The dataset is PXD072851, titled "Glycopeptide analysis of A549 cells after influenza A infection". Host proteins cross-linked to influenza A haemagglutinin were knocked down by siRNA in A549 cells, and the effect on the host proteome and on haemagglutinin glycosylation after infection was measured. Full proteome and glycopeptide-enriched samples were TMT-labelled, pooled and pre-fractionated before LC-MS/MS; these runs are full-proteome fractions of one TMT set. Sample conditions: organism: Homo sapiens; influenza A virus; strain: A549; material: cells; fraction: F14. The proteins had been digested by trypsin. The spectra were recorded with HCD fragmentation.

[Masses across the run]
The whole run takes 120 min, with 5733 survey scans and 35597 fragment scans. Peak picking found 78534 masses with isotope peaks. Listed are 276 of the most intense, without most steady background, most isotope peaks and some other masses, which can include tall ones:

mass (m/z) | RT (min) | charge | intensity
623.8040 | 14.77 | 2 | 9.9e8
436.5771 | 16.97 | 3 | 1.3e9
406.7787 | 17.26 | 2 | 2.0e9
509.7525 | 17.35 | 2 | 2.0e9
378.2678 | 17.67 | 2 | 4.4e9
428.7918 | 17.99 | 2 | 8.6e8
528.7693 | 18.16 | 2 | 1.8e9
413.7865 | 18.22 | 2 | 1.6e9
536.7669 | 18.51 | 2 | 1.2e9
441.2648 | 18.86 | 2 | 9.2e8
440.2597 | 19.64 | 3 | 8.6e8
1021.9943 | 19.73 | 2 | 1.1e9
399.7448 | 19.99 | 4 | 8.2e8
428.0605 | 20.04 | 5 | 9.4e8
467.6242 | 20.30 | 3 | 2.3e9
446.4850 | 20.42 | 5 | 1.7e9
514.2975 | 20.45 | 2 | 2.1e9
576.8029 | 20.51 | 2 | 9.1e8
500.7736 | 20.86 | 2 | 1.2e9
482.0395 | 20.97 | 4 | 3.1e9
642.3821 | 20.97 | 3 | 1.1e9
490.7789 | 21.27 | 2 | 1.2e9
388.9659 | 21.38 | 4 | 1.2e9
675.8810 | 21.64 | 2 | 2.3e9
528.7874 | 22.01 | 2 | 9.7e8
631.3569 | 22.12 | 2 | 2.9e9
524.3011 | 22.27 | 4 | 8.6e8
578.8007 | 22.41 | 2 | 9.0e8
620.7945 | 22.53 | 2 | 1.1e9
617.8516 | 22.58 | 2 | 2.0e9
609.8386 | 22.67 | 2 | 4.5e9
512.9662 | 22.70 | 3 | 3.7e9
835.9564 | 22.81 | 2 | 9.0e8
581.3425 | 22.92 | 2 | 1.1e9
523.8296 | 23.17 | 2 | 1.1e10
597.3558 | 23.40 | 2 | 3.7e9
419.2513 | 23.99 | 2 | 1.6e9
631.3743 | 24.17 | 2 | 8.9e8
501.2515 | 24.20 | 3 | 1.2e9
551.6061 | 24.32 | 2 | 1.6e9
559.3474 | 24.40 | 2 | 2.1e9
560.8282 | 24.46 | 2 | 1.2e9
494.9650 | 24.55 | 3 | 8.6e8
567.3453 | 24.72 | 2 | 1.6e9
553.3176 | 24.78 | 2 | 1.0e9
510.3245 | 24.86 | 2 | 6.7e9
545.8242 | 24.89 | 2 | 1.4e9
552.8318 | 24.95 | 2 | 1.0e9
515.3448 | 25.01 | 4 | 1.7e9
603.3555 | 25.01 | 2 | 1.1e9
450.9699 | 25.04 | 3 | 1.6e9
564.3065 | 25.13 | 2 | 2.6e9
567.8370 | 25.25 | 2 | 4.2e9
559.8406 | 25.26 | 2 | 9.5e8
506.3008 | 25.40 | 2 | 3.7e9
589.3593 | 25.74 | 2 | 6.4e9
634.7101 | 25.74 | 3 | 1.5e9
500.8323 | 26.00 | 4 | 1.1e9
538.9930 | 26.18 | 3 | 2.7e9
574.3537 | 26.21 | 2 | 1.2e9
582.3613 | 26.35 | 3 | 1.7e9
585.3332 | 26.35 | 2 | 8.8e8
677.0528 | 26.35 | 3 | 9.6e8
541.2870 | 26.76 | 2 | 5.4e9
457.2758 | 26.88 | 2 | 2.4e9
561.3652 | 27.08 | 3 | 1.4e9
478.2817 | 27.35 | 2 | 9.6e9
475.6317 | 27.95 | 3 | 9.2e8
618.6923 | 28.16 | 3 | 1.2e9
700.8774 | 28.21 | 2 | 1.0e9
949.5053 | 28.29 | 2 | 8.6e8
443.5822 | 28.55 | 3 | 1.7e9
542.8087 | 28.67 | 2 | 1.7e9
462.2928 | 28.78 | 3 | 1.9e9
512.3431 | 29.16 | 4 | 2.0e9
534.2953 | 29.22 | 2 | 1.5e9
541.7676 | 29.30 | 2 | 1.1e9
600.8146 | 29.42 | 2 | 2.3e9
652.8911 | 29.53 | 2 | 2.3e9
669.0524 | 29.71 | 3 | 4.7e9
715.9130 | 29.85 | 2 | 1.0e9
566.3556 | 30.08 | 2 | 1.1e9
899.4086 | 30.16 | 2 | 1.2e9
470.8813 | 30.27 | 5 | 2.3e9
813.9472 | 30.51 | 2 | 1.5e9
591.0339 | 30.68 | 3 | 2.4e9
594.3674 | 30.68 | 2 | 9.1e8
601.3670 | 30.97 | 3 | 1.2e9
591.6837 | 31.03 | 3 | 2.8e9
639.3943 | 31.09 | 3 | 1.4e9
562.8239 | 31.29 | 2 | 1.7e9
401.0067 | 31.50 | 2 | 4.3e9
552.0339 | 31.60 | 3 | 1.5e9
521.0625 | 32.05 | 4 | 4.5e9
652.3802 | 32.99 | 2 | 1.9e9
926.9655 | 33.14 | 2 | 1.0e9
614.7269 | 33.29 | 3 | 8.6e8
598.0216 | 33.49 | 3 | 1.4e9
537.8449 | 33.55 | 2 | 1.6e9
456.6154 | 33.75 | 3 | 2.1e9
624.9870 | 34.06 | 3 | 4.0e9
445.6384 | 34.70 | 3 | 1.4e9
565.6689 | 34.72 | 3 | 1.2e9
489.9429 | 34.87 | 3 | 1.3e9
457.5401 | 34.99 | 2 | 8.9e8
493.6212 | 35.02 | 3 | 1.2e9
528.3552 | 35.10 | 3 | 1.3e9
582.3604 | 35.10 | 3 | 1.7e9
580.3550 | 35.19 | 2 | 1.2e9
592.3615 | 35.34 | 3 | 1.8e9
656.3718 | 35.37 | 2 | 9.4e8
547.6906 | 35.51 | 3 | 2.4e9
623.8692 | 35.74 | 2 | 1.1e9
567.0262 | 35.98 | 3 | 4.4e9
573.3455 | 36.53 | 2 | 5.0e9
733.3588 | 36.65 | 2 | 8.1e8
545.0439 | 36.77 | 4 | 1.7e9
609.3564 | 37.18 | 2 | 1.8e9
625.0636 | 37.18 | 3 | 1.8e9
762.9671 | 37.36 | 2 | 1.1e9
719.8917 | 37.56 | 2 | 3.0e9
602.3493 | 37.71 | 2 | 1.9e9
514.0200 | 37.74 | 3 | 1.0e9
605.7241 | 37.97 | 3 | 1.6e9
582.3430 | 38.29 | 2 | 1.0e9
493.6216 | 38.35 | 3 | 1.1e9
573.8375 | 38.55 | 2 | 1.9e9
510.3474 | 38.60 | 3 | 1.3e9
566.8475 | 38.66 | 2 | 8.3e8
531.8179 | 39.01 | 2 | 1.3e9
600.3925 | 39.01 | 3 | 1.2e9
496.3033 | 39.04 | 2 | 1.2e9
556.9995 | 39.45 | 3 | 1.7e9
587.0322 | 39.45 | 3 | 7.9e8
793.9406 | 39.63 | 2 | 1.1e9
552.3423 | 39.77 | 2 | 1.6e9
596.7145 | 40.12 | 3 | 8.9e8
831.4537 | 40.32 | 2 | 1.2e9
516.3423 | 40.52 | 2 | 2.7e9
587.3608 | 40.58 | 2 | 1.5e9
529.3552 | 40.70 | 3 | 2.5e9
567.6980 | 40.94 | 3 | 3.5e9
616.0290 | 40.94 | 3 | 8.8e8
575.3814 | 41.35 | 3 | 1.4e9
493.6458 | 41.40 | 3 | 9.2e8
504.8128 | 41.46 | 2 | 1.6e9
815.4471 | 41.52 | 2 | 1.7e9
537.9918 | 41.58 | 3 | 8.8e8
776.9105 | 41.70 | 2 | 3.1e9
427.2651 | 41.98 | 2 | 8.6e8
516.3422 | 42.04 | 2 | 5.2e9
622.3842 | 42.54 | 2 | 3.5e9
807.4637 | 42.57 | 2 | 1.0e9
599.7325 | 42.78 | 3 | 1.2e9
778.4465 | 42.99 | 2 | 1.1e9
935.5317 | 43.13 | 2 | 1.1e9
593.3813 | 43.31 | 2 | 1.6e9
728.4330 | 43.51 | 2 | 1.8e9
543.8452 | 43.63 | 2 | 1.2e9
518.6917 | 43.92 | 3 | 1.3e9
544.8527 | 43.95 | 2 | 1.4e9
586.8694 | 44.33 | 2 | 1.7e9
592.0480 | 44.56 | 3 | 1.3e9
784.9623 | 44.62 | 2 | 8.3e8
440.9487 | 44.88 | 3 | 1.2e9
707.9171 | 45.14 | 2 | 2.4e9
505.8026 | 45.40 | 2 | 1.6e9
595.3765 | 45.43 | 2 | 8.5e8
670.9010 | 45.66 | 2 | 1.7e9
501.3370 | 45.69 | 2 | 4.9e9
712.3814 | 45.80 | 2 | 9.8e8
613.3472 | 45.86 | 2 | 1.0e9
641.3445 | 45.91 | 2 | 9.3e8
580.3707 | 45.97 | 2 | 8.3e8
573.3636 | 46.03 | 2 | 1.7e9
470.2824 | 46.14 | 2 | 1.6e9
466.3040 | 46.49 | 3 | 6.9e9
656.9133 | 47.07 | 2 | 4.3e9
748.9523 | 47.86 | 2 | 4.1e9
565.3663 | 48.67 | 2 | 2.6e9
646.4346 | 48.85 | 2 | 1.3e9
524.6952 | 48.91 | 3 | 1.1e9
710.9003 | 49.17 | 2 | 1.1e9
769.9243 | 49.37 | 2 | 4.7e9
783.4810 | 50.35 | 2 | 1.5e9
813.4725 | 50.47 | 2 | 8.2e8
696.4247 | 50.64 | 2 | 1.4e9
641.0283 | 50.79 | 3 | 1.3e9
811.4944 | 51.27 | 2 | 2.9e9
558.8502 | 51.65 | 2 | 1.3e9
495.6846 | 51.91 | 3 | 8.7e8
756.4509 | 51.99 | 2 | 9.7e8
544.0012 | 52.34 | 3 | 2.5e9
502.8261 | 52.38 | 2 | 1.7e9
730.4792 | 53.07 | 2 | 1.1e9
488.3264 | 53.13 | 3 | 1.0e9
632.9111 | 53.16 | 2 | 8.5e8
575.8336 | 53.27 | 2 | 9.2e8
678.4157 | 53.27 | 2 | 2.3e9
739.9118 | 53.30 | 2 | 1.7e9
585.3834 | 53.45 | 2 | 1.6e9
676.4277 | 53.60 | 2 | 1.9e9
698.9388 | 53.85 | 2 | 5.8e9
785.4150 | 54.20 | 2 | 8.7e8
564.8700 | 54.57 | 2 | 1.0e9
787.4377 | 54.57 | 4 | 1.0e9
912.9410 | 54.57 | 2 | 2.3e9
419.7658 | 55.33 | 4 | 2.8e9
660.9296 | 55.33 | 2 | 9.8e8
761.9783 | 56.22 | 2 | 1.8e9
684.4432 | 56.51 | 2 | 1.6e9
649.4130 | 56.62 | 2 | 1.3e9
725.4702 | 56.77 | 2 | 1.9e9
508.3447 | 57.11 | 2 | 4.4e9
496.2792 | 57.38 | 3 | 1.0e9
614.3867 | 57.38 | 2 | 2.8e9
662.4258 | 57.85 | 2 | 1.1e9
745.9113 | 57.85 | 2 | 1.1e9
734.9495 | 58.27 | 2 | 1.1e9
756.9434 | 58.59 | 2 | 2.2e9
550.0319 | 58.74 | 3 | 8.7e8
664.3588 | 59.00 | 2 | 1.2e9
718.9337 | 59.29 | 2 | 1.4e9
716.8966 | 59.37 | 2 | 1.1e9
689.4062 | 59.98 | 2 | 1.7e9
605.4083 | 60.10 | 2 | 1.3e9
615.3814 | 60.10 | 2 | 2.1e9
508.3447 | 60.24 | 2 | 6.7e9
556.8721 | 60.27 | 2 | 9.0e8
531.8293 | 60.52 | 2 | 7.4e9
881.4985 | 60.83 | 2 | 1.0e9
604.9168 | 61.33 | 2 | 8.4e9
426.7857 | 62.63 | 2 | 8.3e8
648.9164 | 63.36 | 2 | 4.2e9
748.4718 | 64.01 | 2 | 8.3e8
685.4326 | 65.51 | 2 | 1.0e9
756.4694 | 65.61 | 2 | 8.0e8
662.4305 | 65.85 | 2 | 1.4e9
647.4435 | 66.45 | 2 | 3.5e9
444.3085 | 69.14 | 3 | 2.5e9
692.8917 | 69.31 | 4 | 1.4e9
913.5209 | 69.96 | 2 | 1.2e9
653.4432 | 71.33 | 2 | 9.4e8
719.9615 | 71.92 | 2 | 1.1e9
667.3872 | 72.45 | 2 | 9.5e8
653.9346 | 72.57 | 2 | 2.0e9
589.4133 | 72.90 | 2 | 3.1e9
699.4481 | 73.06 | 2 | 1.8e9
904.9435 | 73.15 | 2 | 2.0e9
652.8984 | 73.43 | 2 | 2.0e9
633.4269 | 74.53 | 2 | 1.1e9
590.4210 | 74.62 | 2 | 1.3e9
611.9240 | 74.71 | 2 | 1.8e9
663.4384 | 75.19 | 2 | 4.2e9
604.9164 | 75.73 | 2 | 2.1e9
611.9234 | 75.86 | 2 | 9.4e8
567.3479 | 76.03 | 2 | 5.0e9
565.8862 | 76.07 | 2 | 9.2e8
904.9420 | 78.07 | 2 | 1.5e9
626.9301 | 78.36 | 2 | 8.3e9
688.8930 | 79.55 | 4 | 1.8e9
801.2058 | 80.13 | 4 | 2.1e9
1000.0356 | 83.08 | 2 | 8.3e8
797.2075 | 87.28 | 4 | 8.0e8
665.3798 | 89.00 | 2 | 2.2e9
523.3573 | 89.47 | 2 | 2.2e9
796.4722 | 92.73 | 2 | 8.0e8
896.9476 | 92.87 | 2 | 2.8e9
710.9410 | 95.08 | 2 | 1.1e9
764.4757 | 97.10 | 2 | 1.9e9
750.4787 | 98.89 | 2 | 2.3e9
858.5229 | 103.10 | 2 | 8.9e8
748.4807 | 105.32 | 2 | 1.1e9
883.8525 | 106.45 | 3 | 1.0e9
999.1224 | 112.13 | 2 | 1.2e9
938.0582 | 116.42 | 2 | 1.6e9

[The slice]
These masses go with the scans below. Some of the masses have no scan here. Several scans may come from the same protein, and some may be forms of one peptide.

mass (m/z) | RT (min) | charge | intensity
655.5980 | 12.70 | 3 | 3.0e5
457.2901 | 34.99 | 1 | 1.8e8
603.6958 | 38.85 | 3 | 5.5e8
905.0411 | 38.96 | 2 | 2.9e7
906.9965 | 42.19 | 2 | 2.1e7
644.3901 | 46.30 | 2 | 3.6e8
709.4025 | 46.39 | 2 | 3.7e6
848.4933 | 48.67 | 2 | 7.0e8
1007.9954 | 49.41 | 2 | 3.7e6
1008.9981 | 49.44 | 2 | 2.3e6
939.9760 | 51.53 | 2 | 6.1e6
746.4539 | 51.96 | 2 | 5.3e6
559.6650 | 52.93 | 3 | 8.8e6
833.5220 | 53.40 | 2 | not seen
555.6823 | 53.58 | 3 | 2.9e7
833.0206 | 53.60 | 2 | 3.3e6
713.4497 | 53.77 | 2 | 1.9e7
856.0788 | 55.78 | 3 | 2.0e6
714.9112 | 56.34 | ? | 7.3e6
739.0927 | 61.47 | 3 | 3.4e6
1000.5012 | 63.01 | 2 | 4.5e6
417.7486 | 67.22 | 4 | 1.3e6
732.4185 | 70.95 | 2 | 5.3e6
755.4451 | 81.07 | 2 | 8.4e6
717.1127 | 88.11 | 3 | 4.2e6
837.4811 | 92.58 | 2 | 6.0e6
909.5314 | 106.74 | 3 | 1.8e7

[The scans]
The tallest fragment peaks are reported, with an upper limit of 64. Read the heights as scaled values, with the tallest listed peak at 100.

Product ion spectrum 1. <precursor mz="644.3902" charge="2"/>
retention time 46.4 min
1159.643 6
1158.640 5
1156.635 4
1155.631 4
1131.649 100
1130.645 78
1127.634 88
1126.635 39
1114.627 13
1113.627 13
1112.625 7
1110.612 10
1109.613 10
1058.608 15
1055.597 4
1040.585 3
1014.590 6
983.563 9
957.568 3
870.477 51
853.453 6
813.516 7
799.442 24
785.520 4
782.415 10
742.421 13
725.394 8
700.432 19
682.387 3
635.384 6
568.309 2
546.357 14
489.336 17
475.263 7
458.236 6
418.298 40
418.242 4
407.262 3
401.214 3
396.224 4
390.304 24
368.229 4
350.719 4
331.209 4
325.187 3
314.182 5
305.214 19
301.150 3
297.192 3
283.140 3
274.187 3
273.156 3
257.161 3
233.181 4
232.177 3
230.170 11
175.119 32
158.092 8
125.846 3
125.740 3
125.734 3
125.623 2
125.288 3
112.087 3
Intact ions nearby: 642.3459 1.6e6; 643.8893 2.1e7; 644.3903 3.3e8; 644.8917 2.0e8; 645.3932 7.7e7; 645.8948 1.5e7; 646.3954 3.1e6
Peptide: [TMTpro]-IAGPGLGSGVR, very high, 99%
Protein: Filamin-B (FLNB, O75369)
What each peak is:
870.477 → y10+
418.298 → b1+
175.119 → y1+
390.304 → a1+
799.442 → y9+
700.432 → b5+
305.214 → tag ion
489.336 → b2+
546.357 → b3+
742.421 → y8+
782.415 → y9-NH3+
725.394 → y8-NH3+
158.092 → y1-NH3+
813.516 → b6+
475.263 → y5+
635.384 → parent-H2O++
1014.590 → b9+
458.236 → y5-NH3+
853.453 → y10-NH3+
314.182 → y3-NH3+
785.520 → a6+
331.209 → y3+
418.242 → y4+
257.161 → y2-NH3+
957.568 → b8+
112.087 → immonium R-NH3
401.214 → y4-NH3+
283.140 → int. AGPG
325.187 → int. GPGL
301.150 → int. GSGV
274.187 → y2+

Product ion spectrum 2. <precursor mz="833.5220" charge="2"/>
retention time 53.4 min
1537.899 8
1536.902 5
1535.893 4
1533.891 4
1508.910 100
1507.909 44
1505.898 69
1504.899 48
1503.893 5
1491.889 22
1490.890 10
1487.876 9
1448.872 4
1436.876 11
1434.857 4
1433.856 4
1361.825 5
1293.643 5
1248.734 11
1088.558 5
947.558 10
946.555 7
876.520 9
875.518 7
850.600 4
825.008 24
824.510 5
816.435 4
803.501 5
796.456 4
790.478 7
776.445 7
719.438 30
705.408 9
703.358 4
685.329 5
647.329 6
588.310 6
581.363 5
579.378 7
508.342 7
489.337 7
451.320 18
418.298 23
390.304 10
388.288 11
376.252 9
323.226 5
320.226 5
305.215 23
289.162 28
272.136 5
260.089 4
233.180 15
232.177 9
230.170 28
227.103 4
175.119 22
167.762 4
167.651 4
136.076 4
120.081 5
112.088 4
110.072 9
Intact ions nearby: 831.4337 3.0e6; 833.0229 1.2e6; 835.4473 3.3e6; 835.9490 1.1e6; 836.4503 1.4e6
Peptide: [TMTpro]-IK[TMTpro]LNGLENR selected as M+1, moderate, 75%
Protein: Filamin-B (FLNB, O75369), if the peptide is right
What each peak is:
289.162 → y2+
825.008 → parent-NH3++ isotope
305.215 → tag ion
418.298 → b1+
175.119 → y1+
390.304 → a1+
588.310 → y5+
824.510 → parent-NH3++
272.136 → y2-NH3+
685.329 → y6-NH3+
112.088 → immonium R-NH3
850.600 → b2+

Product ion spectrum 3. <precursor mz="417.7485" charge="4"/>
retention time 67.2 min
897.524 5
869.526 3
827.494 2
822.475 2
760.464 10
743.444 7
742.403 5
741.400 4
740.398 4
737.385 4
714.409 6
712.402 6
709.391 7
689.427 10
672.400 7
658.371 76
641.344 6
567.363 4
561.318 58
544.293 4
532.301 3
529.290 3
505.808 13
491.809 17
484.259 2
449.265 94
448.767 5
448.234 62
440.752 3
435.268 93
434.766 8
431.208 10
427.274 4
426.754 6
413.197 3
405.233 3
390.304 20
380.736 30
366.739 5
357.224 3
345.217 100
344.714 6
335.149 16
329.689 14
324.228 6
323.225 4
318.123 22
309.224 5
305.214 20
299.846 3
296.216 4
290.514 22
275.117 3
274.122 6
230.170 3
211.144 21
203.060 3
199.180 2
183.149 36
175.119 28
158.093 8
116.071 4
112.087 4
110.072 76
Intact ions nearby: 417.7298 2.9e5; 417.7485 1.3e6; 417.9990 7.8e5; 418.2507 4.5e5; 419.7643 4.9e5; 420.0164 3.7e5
Peptide: [TMTpro]-RLDAHLPLLC[Carbamidomethyl]R, very high, 99%
Protein: BLOC-2 complex member HPS6 (HPS6, Q86YV9)
What each peak is:
345.217 → b3++
449.265 → b5++
658.371 → y5+
110.072 → immonium H
448.234 → y3+
561.318 → y4+
183.149 → int. LP-CO
380.736 → b4++
175.119 → y1+
318.123 → y2-NH3+
211.144 → int. LP
305.214 → tag ion
335.149 → y2+
329.689 → y5++
505.808 → b6++
689.427 → b3+
760.464 → b4+
431.208 → y3-NH3+
158.093 → y1-NH3+
743.444 → b4-NH3+
672.400 → b3-NH3+
274.122 → int. LC[Carbamidomethyl]
641.344 → y5-NH3+
324.228 → int. LPL
897.524 → b5+
544.293 → y4-NH3+
112.087 → immonium R-NH3
869.526 → a5+
299.846 → b5+++
440.752 → b5-NH3++
484.259 → int. PLLC[Carbamidomethyl]

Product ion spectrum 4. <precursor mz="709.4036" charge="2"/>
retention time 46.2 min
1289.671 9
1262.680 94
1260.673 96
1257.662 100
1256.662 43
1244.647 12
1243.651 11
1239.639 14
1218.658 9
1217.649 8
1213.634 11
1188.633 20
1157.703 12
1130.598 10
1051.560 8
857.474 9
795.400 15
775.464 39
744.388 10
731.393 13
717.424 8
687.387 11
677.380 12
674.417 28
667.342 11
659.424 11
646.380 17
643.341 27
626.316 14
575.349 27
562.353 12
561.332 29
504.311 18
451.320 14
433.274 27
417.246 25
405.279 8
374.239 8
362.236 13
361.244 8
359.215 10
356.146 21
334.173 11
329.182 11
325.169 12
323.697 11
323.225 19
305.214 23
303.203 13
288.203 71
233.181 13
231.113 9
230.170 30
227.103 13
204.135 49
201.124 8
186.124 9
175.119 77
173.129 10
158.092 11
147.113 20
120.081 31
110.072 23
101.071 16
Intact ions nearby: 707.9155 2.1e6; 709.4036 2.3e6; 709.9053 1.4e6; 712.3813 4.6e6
Peptide: [TMTpro]-GAQLTPEELR, very high, 99%
Protein: BLOC-2 complex member HPS6 (HPS6, Q86YV9)
What each peak is:
175.119 → y1+
288.203 → y2+
775.464 → b5+
561.332 → b3+
674.417 → b4+
643.341 → y5+
433.274 → b2+
417.246 → y3+
305.214 → tag ion
356.146 → int. PEE
101.071 → immonium Q
626.316 → y5-NH3+
362.236 → b1+
158.092 → y1-NH3+
1130.598 → b8+
744.388 → y6+
857.474 → y7+
405.279 → a2+

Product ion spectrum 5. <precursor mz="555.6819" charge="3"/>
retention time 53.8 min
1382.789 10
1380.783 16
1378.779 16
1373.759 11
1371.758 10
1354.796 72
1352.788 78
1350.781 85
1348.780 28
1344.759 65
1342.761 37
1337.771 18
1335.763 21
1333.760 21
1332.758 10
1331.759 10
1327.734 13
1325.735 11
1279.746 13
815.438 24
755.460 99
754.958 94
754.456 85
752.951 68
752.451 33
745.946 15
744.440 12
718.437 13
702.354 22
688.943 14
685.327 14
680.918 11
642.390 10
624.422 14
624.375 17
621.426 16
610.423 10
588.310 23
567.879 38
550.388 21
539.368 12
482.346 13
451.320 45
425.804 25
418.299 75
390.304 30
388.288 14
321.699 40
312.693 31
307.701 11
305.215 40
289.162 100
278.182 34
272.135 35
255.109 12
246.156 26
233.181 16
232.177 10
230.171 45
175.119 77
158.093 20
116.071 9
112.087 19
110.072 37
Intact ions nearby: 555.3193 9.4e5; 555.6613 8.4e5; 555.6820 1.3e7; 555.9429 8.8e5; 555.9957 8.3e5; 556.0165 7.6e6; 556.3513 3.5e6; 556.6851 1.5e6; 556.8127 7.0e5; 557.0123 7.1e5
Peptide: [TMTpro]-IK[TMTpro]LNGLENR, very high, 99%
Protein: Filamin-B (FLNB, O75369)
What each peak is:
289.162 → y2+
175.119 → y1+
418.299 → b1+
305.215 → tag ion
567.879 → b5++
272.135 → y2-NH3+
390.304 → a1+
425.804 → b2++
815.438 → y7+
588.310 → y5+
702.354 → y6+
158.093 → y1-NH3+
112.087 → immonium R-NH3
624.375 → y8++
624.422 → b6++
688.943 → b7++
685.327 → y6-NH3+
482.346 → b3++
539.368 → b4++

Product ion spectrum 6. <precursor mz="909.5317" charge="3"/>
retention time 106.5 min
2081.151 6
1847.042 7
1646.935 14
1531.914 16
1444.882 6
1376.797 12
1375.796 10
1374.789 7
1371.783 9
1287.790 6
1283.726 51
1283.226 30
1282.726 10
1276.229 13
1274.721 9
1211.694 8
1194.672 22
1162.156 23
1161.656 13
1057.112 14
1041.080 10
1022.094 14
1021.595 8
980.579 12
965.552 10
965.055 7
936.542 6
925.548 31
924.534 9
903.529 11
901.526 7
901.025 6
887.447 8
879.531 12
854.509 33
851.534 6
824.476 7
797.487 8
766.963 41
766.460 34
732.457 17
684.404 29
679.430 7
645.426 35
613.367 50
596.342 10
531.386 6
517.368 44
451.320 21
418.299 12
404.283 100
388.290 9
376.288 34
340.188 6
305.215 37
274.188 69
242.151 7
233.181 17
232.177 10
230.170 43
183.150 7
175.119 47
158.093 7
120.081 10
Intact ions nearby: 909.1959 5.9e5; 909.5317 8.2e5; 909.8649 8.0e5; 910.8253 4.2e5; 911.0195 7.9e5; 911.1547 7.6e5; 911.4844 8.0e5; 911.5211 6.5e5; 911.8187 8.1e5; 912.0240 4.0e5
Peptide: [TMTpro]-VLQSFTVDSSK[TMTpro]AGLAPLEVR selected as M+1, very high, 99%
Protein: Filamin-B (FLNB, O75369)
What each peak is:
404.283 → b1+
274.188 → y2+
613.367 → y5+
175.119 → y1+
517.368 → b2+
766.963 → y12++ isotope
305.215 → tag ion
645.426 → b3+
376.288 → a1+
766.460 → y12++
854.509 → y8+
925.548 → y9+
684.404 → y6+
1162.156 → y19++ isotope
1194.672 → b8+
732.457 → b4+
1531.914 → y12+
1022.094 → b14++ isotope
1057.112 → b15++
1646.935 → y13+
1161.656 → y19++
1276.229 → b19++
879.531 → b5+
980.579 → b6+
903.529 → parent-NH3+++
965.552 → b13++ isotope
120.081 → immonium F
1041.080 → y17++
596.342 → y5-NH3+
797.487 → y7+
1021.595 → b14++
901.526 → b11++ isotope
965.055 → b13++
1847.042 → y15+
679.430 → y10++
242.151 → int. LQ
158.093 → y1-NH3+
2081.151 → y17+
936.542 → b12++
851.534 → a5+
340.188 → int. PLE
901.025 → b11++
1444.882 → y11+

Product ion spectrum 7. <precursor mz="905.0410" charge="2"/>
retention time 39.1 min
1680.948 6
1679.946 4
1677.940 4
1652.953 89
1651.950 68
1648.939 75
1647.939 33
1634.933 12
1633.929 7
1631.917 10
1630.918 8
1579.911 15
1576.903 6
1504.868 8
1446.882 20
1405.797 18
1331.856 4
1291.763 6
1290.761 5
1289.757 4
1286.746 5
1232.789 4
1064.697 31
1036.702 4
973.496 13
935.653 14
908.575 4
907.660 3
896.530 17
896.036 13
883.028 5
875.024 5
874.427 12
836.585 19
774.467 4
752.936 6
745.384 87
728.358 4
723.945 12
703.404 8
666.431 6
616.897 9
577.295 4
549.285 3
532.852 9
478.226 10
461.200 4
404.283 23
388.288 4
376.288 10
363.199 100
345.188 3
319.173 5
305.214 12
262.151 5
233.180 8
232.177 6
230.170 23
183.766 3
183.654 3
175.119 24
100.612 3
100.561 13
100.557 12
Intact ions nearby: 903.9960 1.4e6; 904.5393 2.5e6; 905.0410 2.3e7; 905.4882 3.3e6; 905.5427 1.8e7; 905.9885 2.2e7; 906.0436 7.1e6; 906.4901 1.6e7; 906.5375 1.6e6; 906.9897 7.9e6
Peptide: [TMTpro]-VK[TMTpro]VEPAVDTSR, very high, 99%
Protein: Filamin-B (FLNB, O75369)
What each peak is:
363.199 → y3+
745.384 → y7+
1064.697 → b4+
175.119 → y1+
404.283 → b1+
1446.882 → b8+
836.585 → b2+
1405.797 → y10+
896.530 → parent-NH3++
935.653 → b3+
973.496 → y9+
896.036 → parent-H2O++
305.214 → tag ion
874.427 → y8+
723.945 → b8++
376.288 → a1+
478.226 → y4+
616.897 → b6++
703.404 → y10++
666.431 → b7++
262.151 → y2+
1036.702 → a4+
461.200 → y4-NH3+
728.358 → y7-NH3+
577.295 → y5+
1232.789 → b6+
774.467 → b9++
1331.856 → b7+
345.188 → y3-H2O+
907.660 → a3+

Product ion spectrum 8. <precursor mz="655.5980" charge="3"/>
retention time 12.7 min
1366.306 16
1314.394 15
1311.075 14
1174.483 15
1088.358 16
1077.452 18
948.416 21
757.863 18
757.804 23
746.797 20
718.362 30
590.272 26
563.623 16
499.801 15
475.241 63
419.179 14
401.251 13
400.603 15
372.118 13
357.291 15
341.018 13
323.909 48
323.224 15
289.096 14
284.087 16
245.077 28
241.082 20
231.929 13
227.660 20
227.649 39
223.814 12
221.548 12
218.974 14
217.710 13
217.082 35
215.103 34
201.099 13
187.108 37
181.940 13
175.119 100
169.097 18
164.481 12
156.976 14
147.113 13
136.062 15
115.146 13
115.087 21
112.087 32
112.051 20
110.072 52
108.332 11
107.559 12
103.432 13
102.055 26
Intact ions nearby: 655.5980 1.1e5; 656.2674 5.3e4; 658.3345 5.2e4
Peptide: not identified

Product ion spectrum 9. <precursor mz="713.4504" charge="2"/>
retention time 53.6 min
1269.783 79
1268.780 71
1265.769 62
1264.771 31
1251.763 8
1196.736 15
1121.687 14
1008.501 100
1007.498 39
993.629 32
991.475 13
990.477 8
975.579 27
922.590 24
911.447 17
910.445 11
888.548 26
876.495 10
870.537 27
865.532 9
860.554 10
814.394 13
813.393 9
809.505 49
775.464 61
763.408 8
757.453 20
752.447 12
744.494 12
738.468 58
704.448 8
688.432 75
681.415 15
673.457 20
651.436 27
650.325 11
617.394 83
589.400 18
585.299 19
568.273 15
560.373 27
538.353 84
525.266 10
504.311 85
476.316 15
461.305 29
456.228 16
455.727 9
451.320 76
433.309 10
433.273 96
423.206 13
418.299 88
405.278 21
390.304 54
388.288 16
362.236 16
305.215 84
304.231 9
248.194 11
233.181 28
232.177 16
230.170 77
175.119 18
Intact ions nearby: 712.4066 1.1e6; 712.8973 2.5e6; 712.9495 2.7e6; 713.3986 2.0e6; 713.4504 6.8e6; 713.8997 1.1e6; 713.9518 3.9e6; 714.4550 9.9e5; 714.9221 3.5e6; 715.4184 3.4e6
Peptide: [TMTpro]-QALASISK[TMTpro], very high, 99%
Protein: Leukocyte receptor cluster member 8 (LENG8, Q96PV6)
What each peak is:
433.273 → b1+
504.311 → b2+
538.353 → y2+
305.215 → tag ion
617.394 → b3+
451.320 → y1+
688.432 → b4+
775.464 → b5+
738.468 → y4+
809.505 → y5+
993.629 → y7+
870.537 → b6-H2O+
975.579 → b7+
651.436 → y3+
888.548 → b6+
922.590 → y6+
405.278 → a1+
757.453 → b5-H2O+
589.400 → a3+
476.316 → a2+
433.309 → y1-H2O+
860.554 → a6+
704.448 → parent-H2O++

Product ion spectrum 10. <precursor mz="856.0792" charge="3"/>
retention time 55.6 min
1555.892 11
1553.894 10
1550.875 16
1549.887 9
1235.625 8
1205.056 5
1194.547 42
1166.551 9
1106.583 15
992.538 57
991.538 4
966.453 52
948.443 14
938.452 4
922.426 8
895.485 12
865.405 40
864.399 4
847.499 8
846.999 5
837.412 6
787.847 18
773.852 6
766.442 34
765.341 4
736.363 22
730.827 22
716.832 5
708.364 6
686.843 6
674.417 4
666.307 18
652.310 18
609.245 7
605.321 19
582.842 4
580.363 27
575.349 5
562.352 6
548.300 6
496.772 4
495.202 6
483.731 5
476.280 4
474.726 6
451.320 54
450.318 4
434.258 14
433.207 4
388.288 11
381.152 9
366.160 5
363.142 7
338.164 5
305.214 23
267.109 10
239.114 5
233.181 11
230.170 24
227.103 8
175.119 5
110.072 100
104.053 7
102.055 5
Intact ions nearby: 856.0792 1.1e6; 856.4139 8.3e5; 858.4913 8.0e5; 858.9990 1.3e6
Peptide: [TMTpro]-ENGMETPMHENPEWEK[TMTpro], very high, 99%
Protein: Leukocyte receptor cluster member 8 (LENG8, Q96PV6)
What each peak is:
110.072 → immonium H
992.538 → y5+
451.320 → y1+
966.453 → b6+
1194.547 → b8+
865.405 → b5+
766.442 → y3+
580.363 → y2+
305.214 → tag ion
736.363 → b4+
730.827 → b10++
605.321 → b3+
787.847 → b11++
666.307 → b9++
1106.583 → y6+
948.443 → b6-H2O+
434.258 → b1+
895.485 → y4+
267.109 → int. HE
1166.551 → a8+
381.152 → int. HEN
1235.625 → y7+
227.103 → int. PE
363.142 → int. HEN-H2O
104.053 → immonium M
609.245 → int. PMHEN
548.300 → b2+
837.412 → a5+
708.364 → a4+
562.352 → y2-H2O+
495.202 → int. PMHE
686.843 → y8++
239.114 → int. HE-CO
366.160 → int. PMH
102.055 → immonium E
938.452 → a6+
496.772 → y5++

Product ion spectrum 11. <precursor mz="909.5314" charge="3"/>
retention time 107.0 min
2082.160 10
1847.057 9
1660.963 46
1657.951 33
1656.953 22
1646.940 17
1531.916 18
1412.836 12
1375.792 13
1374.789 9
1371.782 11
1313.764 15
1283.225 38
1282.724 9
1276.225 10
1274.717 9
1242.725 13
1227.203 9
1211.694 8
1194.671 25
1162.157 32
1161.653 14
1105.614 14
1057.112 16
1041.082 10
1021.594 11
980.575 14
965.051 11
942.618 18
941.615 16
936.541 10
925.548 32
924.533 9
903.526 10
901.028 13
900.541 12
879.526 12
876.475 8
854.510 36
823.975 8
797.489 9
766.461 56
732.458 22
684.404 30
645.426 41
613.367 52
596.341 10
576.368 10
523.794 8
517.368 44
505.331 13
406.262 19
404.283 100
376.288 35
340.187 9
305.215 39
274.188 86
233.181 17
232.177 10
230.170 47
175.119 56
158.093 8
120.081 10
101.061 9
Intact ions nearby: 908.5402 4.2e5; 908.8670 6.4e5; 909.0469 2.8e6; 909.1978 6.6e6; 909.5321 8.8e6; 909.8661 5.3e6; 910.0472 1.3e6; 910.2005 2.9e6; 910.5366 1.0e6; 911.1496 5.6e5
Peptide: [TMTpro]-VLQSFTVDSSK[TMTpro]AGLAPLEVR selected as M+1, very high, 99%
Protein: Filamin-B (FLNB, O75369)
What each peak is:
404.283 → b1+
274.188 → y2+
175.119 → y1+
766.461 → y12++
613.367 → y5+
517.368 → b2+
645.426 → b3+
305.215 → tag ion
854.510 → y8+
376.288 → a1+
925.548 → y9+
1162.157 → y19++ isotope
684.404 → y6+
1194.671 → b8+
732.458 → b4+
1531.916 → y12+
1646.940 → y13+
1057.112 → b15++
980.575 → b6+
1161.653 → y19++
901.028 → b11++
879.526 → b5+
1021.594 → b14++
965.051 → b13++
120.081 → immonium F
596.341 → y5-NH3+
1276.225 → b19++
1041.082 → y17++
936.541 → b12++
903.526 → parent-NH3+++
340.187 → int. PLE
1847.057 → y15+
797.489 → y7+
823.975 → y13++
158.093 → y1-NH3+

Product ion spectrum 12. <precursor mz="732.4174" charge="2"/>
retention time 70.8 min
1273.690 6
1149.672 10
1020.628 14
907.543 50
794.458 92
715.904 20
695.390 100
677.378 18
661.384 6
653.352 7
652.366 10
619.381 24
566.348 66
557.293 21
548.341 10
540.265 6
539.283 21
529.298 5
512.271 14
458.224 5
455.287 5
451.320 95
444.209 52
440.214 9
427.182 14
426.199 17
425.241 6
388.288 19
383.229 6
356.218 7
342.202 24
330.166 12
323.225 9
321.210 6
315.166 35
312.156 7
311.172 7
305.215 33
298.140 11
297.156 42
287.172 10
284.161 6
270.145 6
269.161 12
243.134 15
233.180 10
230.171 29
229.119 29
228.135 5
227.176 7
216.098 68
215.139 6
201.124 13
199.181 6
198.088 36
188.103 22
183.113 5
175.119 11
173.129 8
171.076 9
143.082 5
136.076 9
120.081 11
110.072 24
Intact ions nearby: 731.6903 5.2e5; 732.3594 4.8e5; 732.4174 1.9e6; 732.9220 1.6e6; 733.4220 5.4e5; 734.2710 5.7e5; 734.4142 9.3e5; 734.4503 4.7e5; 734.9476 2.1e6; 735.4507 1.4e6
Peptide: NTVELLVEDK[TMTpro], very high, 99%
Protein: Filamin-B (FLNB, O75369)
What each peak is:
695.390 → y3+
451.320 → y1+
794.458 → y4+
216.098 → b2+
566.348 → y2+
444.209 → b4+
907.543 → y5+
297.156 → b3-H2O+
198.088 → b2-H2O+
315.166 → b3+
305.215 → tag ion
229.119 → int. VE
342.202 → int. VEL
188.103 → a2+
557.293 → b5+
539.283 → b5-H2O+
677.378 → y3-H2O+
426.199 → b4-H2O+
243.134 → int. EL
427.182 → b4-NH3+
1020.628 → y6+
201.124 → int. TV
330.166 → int. TVE
298.140 → b3-NH3+
548.341 → y2-H2O+
1149.672 → y7+
287.172 → a3+
652.366 → b6-H2O+
173.129 → int. TV-CO
312.156 → int. TVE-H2O
356.218 → int. ELL
227.176 → int. LL
653.352 → b6-NH3+
199.181 → int. LL-CO
540.265 → b5-NH3+
215.139 → int. EL-CO
455.287 → int. VELL
529.298 → a5+
183.113 → int. TV-H2O

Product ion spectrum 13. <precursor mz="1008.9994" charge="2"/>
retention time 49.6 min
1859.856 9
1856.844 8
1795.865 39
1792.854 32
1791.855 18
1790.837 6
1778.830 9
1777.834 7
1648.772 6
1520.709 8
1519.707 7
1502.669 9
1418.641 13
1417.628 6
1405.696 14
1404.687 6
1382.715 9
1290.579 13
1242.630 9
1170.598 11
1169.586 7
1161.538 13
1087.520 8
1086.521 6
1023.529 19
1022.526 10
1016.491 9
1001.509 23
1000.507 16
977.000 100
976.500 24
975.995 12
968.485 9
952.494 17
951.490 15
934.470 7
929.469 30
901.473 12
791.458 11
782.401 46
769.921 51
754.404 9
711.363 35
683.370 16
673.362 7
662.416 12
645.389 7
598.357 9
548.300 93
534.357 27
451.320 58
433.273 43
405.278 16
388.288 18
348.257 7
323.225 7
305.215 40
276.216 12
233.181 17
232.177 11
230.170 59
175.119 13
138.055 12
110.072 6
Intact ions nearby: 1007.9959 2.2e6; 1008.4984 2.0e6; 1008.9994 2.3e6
Peptide: [TMTpro]-QDYAFAC[Carbamidomethyl]EQM[Oxidation]K[TMTpro] selected as M+2, very high, 99%
Protein: Leukocyte receptor cluster member 8 (LENG8, Q96PV6)
What each peak is:
977.000 → parent-CH4SO++ 2nd isotope
548.300 → b2+
451.320 → y1+
782.401 → b4+
433.273 → b1+
305.215 → tag ion
711.363 → b3+
929.469 → b5+
534.357 → y2-CH4SO+
976.500 → parent-CH4SO++ isotope
1001.509 → b6+ isotope
1023.529 → y6-CH4SO+ isotope
952.494 → y5-CH4SO+ isotope
683.370 → a3+
1000.507 → b6+
405.278 → a1+
951.490 → y5-CH4SO+
1418.641 → b9+ isotope
901.473 → a5+
662.416 → y3-CH4SO+
975.995 → parent-CH4SO++
791.458 → y4-CH4SO+
1022.526 → y6-CH4SO+
598.357 → y2+
754.404 → a4+
1087.520 → y6+ isotope
1417.628 → b9+
1086.521 → y6+

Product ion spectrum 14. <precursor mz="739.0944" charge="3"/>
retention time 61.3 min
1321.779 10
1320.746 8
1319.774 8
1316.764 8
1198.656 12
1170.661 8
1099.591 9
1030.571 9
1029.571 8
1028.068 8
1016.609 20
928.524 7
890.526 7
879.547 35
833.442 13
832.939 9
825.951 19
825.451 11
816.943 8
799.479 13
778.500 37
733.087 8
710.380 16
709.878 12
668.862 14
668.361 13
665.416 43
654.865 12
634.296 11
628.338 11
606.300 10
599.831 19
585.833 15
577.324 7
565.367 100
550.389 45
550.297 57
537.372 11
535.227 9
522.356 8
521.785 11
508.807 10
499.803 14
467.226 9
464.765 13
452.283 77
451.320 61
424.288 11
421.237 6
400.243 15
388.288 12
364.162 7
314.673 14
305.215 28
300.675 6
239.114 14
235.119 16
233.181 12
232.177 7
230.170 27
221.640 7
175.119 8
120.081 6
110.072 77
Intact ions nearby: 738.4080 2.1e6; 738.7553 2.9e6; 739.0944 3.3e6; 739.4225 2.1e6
Peptide: [TMTpro]-FIPHENGVHTIDVK[TMTpro] selected as M+1, very high, 99%
Protein: Filamin-B (FLNB, O75369)
What each peak is:
565.367 → b2+
452.283 → b1+
110.072 → immonium H
451.320 → y1+
550.297 → b7++
550.389 → y2+
665.416 → y3+
778.500 → y4+
879.547 → y5+
305.215 → tag ion
1016.609 → y6+
599.831 → b8++
825.951 → y12++ isotope
710.380 → b10-H2O++ isotope
235.119 → int. PH
400.243 → b4++
239.114 → int. HT
668.862 → b9++ isotope
499.803 → y6-H2O++
833.442 → b12++ isotope
464.765 → b5++
799.479 → b4+
668.361 → b9++
709.878 → b10-H2O++
1198.656 → b8+
424.288 → a1+
521.785 → b6++
634.296 → int. PHENGV
825.451 → y12++
537.372 → a2+
508.807 → y6++
535.227 → int. PHENG
832.939 → b12++
467.226 → int. HTID
1099.591 → b7+
1170.661 → a8+
816.943 → y12-NH3++
733.087 → parent-NH3+++
364.162 → int. PHE
928.524 → b5+
120.081 → immonium F

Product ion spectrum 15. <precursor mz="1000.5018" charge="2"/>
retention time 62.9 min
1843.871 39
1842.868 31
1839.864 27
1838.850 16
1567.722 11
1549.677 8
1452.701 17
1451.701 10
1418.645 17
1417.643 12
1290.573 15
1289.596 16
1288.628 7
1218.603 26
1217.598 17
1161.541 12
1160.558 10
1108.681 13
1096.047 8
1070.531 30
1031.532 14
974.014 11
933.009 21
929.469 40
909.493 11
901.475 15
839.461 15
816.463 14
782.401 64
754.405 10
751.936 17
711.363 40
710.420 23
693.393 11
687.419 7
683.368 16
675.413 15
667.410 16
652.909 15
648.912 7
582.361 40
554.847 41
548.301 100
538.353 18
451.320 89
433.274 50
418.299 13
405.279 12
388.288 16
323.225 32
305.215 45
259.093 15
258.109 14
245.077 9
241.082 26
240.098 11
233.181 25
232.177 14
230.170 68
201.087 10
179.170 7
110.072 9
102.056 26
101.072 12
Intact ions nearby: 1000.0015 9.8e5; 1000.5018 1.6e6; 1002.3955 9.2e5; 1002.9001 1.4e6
Peptide: [TMTpro]-QDYAFAC[Carbamidomethyl]EQMK[TMTpro] selected as M+1, very high, 99%
Protein: Leukocyte receptor cluster member 8 (LENG8, Q96PV6)
What each peak is:
548.301 → b2+
451.320 → y1+
782.401 → b4+
433.274 → b1+
305.215 → tag ion
711.363 → b3+
929.469 → b5+
582.361 → y2+
1070.531 → y6+
1218.603 → y7+ isotope
102.056 → immonium E
710.420 → y3+
1452.701 → y9+ isotope
1418.645 → b9+ isotope
1217.598 → y7+
683.368 → a3+
839.461 → y4+
901.475 → a5+
258.109 → int. EQ
101.072 → immonium Q
405.279 → a1+
1417.643 → b9+
693.393 → y3-NH3+
240.098 → int. EQ-H2O
754.405 → a4+
1451.701 → y9+
1288.628 → y8+

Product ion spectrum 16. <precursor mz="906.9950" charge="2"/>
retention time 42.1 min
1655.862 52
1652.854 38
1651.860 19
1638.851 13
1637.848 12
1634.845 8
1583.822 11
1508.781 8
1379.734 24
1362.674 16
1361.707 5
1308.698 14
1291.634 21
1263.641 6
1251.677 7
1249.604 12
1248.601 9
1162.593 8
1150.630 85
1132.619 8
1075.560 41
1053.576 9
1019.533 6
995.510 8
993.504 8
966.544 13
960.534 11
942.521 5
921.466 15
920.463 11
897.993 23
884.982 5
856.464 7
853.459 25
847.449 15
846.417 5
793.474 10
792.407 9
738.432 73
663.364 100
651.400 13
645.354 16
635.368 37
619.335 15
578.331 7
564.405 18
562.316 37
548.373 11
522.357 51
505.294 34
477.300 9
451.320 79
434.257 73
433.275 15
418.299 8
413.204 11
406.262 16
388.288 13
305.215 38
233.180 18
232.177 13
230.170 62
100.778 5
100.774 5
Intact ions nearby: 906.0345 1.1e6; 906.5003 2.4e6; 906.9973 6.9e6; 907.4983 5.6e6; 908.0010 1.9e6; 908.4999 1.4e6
Peptide: [TMTpro]-EAGTPSLDSEAK[TMTpro], very high, 99%
Protein: B-cell CLL/lymphoma 9-like protein (BCL9L, Q86UU0)
What each peak is:
663.364 → b4+
1150.630 → y8+
451.320 → y1+
434.257 → b1+
738.432 → y4+
522.357 → y2+
1075.560 → b8+
305.215 → tag ion
635.368 → a4+
562.316 → b3+
505.294 → b2+
853.459 → y5+
1379.734 → y11+
897.993 → parent-H2O++
1291.634 → b10+
1362.674 → b11+
406.262 → a1+
645.354 → b4-H2O+
847.449 → b6+
1308.698 → y10+
966.544 → y6+
651.400 → y3+
413.204 → int. PSLD
960.534 → b7+
1053.576 → y7+
477.300 → a2+
1132.619 → y8-H2O+
1162.593 → b9+
1251.677 → y9+
1263.641 → a10+
942.521 → b7-H2O+
Probable second peptide in the scan: [TMTpro]-QTEEQVNDLK[TMTpro] (2+, m/z 906.50): y2+ 564.405, b4+ 792.407, y4+ 793.474, b5+ 920.463, b6+ 1019.533, b8+ 1248.601

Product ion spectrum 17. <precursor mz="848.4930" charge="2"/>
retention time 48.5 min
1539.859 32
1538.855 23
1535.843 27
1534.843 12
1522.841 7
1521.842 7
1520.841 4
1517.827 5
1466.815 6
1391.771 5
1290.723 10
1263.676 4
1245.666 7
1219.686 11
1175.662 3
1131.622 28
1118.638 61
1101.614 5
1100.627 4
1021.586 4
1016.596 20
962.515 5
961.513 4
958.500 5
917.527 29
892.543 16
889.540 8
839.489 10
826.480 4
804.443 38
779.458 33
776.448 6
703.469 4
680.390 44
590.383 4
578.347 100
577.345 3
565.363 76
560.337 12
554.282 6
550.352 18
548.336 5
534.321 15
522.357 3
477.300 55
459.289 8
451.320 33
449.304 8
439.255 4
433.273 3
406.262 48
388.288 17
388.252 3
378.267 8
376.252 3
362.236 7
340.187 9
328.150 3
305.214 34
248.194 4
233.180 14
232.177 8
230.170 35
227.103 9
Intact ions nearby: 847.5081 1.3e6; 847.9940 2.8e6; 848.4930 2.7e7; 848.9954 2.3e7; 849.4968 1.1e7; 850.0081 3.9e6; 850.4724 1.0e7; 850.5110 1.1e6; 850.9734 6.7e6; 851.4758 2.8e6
Peptide: [TMTpro]-TATPEIVDNK[TMTpro], very high, 99%
Protein: Filamin-B (FLNB, O75369)
What each peak is:
578.347 → b3+
565.363 → y2+
1118.638 → y7+
477.300 → b2+
406.262 → b1+
680.390 → y3+
804.443 → b5+
305.214 → tag ion
779.458 → y4+
451.320 → y1+
917.527 → b6+
1131.622 → b8+
1016.596 → b7+
550.352 → a3+
892.543 → y5+
560.337 → b3-H2O+
1219.686 → y8+
1290.723 → y9+
839.489 → parent-H2O++
227.103 → int. PE
340.187 → int. PEI
378.267 → a1+
459.289 → b2-H2O+
449.304 → a2+
1245.666 → b9+
554.282 → int. PEIVD
776.448 → a5+
1101.614 → y7-NH3+
548.336 → y2-NH3+
1021.586 → y6+
1100.627 → y7-H2O+
439.255 → int. PEIV
328.150 → int. TPE

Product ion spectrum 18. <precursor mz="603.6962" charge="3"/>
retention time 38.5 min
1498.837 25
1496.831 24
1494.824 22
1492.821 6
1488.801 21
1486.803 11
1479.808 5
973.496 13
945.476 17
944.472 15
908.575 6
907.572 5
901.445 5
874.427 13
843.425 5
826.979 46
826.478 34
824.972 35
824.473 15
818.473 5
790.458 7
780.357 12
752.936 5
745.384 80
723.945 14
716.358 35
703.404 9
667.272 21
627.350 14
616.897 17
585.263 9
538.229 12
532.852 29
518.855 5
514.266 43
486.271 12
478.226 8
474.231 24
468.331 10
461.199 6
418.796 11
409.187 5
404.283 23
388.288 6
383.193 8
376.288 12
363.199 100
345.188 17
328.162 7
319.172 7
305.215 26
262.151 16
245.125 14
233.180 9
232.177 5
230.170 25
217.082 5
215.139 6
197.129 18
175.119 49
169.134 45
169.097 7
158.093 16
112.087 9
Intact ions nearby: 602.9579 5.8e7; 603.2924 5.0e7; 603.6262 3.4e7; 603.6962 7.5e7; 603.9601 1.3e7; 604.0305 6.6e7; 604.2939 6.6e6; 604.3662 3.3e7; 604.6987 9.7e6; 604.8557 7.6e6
Same neutral mass as scan 7, at another charge. Shared peaks include that scan's y1+, y2+, y3+, y4+, y7+, y8+, y9+ and y10++.
Peptide: [TMTpro]-VK[TMTpro]VEPAVDTSR, very high, 99%
Protein: Filamin-B (FLNB, O75369)
What each peak is:
363.199 → y3+
745.384 → y7+
175.119 → y1+
532.852 → b4++
305.215 → tag ion
404.283 → b1+
616.897 → b6++
345.188 → y3-H2O+
158.093 → y1-NH3+
262.151 → y2+
245.125 → y2-NH3+
723.945 → b8++
973.496 → y9+
874.427 → y8+
376.288 → a1+
418.796 → b2++
468.331 → b3++
703.404 → y10++
112.087 → immonium R-NH3
478.226 → y4+
383.193 → int. PAVD
461.199 → y4-NH3+

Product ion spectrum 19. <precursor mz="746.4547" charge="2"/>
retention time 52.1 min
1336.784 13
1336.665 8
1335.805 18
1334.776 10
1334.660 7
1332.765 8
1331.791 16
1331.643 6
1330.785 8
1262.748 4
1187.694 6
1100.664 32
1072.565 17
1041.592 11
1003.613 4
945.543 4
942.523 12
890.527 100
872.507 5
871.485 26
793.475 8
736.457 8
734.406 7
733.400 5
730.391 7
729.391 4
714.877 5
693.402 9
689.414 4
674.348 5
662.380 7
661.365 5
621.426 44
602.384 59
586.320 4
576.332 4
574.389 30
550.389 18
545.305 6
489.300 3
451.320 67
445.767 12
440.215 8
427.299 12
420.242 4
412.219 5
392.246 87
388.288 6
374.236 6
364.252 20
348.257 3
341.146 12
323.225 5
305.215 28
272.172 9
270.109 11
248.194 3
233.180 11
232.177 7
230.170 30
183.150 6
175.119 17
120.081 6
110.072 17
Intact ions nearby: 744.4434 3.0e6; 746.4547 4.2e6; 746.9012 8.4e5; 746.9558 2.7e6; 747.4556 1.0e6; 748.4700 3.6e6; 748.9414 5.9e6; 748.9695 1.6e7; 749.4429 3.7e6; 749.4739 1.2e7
Peptide: [TMTpro]-SPLPGDAVK[TMTpro], very high, 99%
Protein: Filamin-B (FLNB, O75369)
What each peak is:
890.527 → y6+
392.246 → b1+
451.320 → y1+
602.384 → b3+
621.426 → y3+
1100.664 → y8+
574.389 → a3+
305.215 → tag ion
871.485 → b6+
364.252 → a1+
550.389 → y2+
341.146 → int. PGDA
942.523 → b7+
445.767 → y6++
1041.592 → b8+
270.109 → int. PGD
440.215 → int. PGDAV
793.475 → y5+
736.457 → y4+
1003.613 → y7+
489.300 → b2+

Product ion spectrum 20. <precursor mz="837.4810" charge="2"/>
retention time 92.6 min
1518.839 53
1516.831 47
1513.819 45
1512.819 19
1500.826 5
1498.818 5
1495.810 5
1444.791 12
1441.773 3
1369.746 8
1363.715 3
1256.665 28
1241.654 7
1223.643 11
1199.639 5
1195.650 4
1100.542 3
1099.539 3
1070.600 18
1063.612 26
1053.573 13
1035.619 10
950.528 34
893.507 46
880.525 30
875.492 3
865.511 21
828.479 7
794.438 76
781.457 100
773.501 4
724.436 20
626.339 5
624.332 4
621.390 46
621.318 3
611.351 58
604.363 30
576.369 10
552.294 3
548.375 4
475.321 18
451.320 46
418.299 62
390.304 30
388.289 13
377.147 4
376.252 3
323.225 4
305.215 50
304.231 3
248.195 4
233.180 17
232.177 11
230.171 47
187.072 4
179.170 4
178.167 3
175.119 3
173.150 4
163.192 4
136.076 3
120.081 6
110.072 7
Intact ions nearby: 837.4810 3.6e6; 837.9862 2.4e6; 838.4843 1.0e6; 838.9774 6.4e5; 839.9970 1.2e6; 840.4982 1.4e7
Peptide: [TMTpro]-LGEW[Trp->Kynurenin]VGLC[Carbamidomethyl]K[TMTpro], high, 90%
Protein: Small ribosomal subunit protein eS12 (RPS12, P25398)
What each peak is:
781.457 → y4+
794.438 → b4+
418.299 → b1+
611.351 → y2+
305.215 → tag ion
451.320 → y1+
893.507 → b5+
950.528 → b6+
390.304 → a1+
604.363 → b3+
880.525 → y5+
1256.665 → y8+
1063.612 → b7+
865.511 → a5+
724.436 → y3+
1070.600 → y6+
475.321 → b2+
1053.573 → y6-NH3+
1223.643 → b8+
576.369 → a3+
1035.619 → a7+
828.479 → parent-H2O++
1199.639 → y7+
1195.650 → a8+
377.147 → int. GEW[Trp->Kynurenin]
187.072 → int. GE
875.492 → b5-H2O+

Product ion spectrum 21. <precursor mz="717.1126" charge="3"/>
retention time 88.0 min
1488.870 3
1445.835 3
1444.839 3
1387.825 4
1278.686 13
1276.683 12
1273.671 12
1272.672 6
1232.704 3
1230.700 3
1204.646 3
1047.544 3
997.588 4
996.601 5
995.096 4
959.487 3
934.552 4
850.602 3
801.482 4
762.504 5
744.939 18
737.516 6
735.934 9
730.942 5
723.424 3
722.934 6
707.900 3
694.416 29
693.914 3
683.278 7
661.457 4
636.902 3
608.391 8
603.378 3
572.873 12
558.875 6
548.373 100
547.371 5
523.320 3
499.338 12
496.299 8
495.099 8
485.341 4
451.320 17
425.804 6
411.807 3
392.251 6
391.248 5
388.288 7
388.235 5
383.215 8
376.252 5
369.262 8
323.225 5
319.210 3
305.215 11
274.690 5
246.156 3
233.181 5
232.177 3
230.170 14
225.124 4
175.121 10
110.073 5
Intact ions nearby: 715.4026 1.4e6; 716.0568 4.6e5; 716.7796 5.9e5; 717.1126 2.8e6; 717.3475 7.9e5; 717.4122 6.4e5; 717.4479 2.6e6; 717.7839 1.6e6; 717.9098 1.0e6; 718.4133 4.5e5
Peptide: [TMTpro]-K[TMTpro]IFFAGDTIPK[TMTpro], very high, 99%
Protein: Filamin-B (FLNB, O75369)
What each peak is:
548.373 → y2+
694.416 → b7++
744.939 → b8++
451.320 → y1+
572.873 → b4++
499.338 → b3++
305.215 → tag ion
735.934 → b8-H2O++
608.391 → b5++
369.262 → b1++
737.516 → b1+
425.804 → b2++
274.690 → y2++
762.504 → y4+
1387.825 → b7+
661.457 → y3+
934.552 → y6+
801.482 → b9++
636.902 → b6++
1488.870 → b8+
850.602 → b2+

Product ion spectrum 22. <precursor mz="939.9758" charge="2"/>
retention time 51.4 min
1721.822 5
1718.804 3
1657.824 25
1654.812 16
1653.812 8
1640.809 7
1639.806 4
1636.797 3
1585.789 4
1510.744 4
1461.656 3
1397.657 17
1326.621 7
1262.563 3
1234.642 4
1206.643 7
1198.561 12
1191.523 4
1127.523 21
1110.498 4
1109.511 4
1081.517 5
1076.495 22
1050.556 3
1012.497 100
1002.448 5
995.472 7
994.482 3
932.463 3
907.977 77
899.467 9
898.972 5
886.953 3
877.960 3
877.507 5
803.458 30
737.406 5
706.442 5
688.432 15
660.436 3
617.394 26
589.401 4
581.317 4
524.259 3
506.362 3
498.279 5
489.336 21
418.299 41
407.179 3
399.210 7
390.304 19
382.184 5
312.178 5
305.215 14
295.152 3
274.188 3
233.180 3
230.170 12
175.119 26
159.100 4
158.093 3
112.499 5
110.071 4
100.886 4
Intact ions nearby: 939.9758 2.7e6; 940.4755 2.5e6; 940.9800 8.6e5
Peptide: unidentified

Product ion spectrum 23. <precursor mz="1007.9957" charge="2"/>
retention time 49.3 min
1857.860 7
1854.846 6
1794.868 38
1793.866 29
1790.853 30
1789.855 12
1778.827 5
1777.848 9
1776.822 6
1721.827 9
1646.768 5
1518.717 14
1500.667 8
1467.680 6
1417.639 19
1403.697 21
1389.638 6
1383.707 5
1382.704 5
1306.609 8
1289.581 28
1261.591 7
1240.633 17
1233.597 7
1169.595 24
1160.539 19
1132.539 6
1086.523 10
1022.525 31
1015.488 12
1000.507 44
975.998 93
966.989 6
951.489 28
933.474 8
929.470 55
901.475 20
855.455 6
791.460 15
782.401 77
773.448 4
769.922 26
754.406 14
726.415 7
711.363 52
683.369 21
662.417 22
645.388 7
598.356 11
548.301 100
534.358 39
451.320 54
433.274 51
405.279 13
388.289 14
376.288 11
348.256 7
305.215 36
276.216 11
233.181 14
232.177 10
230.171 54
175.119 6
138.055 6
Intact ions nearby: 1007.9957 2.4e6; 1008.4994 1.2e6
Peptide: [TMTpro]-QDYAFAC[Carbamidomethyl]EQM[Oxidation]K[TMTpro], very high, 99%
Protein: Leukocyte receptor cluster member 8 (LENG8, Q96PV6)
What each peak is:
548.301 → b2+
975.998 → parent-CH4SO++
782.401 → b4+
929.470 → b5+
451.320 → y1+
711.363 → b3+
433.274 → b1+
1000.507 → b6+
534.358 → y2-CH4SO+
305.215 → tag ion
1022.525 → y6-CH4SO+
1289.581 → b8+
951.489 → y5-CH4SO+
1169.595 → y7-CH4SO+
662.417 → y3-CH4SO+
1403.697 → y9-CH4SO+
683.369 → a3+
901.475 → a5+
1417.639 → b9+
1160.539 → b7+
1240.633 → y8-CH4SO+
791.460 → y4-CH4SO+
1518.717 → y10-CH4SO+
754.406 → a4+
405.279 → a1+
1015.488 → y5+
598.356 → y2+
1086.523 → y6+
1500.667 → b10-CH4SO+
726.415 → y3+
1261.591 → a8+
1233.597 → y7+
1389.638 → a9+
1132.539 → a7+
855.455 → y4+

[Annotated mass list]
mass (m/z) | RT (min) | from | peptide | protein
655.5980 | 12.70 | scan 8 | unknown | -
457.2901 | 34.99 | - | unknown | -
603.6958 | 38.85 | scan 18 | [TMTpro]-VK[TMTpro]VEPAVDTSR | FLNB
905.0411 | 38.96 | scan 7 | [TMTpro]-VK[TMTpro]VEPAVDTSR | FLNB
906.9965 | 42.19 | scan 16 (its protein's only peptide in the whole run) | [TMTpro]-EAGTPSLDSEAK[TMTpro] | BCL9L (rests on one peptide)
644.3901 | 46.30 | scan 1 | [TMTpro]-IAGPGLGSGVR | FLNB
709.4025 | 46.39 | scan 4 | [TMTpro]-GAQLTPEELR | HPS6
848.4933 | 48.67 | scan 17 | [TMTpro]-TATPEIVDNK[TMTpro] | FLNB
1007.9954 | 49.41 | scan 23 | [TMTpro]-QDYAFAC[Carbamidomethyl]EQM[Oxidation]K[TMTpro] | LENG8
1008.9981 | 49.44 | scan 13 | [TMTpro]-QDYAFAC[Carbamidomethyl]EQM[Oxidation]K[TMTpro] selected as M+2 | LENG8
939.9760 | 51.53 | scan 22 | unknown | -
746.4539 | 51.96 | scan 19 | [TMTpro]-SPLPGDAVK[TMTpro] | FLNB
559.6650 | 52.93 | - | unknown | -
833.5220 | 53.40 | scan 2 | [TMTpro]-IK[TMTpro]LNGLENR selected as M+1 (uncertain) | FLNB, if the peptide is right
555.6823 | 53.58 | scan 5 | [TMTpro]-IK[TMTpro]LNGLENR | FLNB
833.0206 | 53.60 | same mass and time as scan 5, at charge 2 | [TMTpro]-IK[TMTpro]LNGLENR | FLNB
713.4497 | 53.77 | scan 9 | [TMTpro]-QALASISK[TMTpro] | LENG8
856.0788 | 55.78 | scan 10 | [TMTpro]-ENGMETPMHENPEWEK[TMTpro] | LENG8
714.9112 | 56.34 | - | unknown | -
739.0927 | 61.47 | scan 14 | [TMTpro]-FIPHENGVHTIDVK[TMTpro] selected as M+1 | FLNB
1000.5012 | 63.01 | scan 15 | [TMTpro]-QDYAFAC[Carbamidomethyl]EQMK[TMTpro] selected as M+1 | LENG8
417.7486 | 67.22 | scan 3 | [TMTpro]-RLDAHLPLLC[Carbamidomethyl]R | HPS6
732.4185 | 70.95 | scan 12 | NTVELLVEDK[TMTpro] | FLNB
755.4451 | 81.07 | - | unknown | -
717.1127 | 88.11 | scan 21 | [TMTpro]-K[TMTpro]IFFAGDTIPK[TMTpro] | FLNB
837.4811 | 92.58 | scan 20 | [TMTpro]-LGEW[Trp->Kynurenin]VGLC[Carbamidomethyl]K[TMTpro] | RPS12
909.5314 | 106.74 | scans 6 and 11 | [TMTpro]-VLQSFTVDSSK[TMTpro]AGLAPLEVR selected as M+1 | FLNB

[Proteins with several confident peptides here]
- Scans 1, 5, 6, 7, 11, 12, 14, 17, 18, 19 and 21: 9 peptides of Filamin-B (FLNB, O75369). These scans cover residues 400-409, 429-439, 886-894, 947-955, 1220-1230, 1426-1436, 1439-1458, 1771-1780 and 2347-2360 of its 2602 residues. Scan 2 may belong here too.
- Scans 3 and 4: 2 peptides of BLOC-2 complex member HPS6 (HPS6, Q86YV9). These scans cover residues 418-427 and 683-693 of its 775 residues.
- Scans 9, 10, 13, 15 and 23: 3 peptides of Leukocyte receptor cluster member 8 (LENG8, Q96PV6). These scans cover residues 26-41, 44-51 and 594-604 of its 800 residues.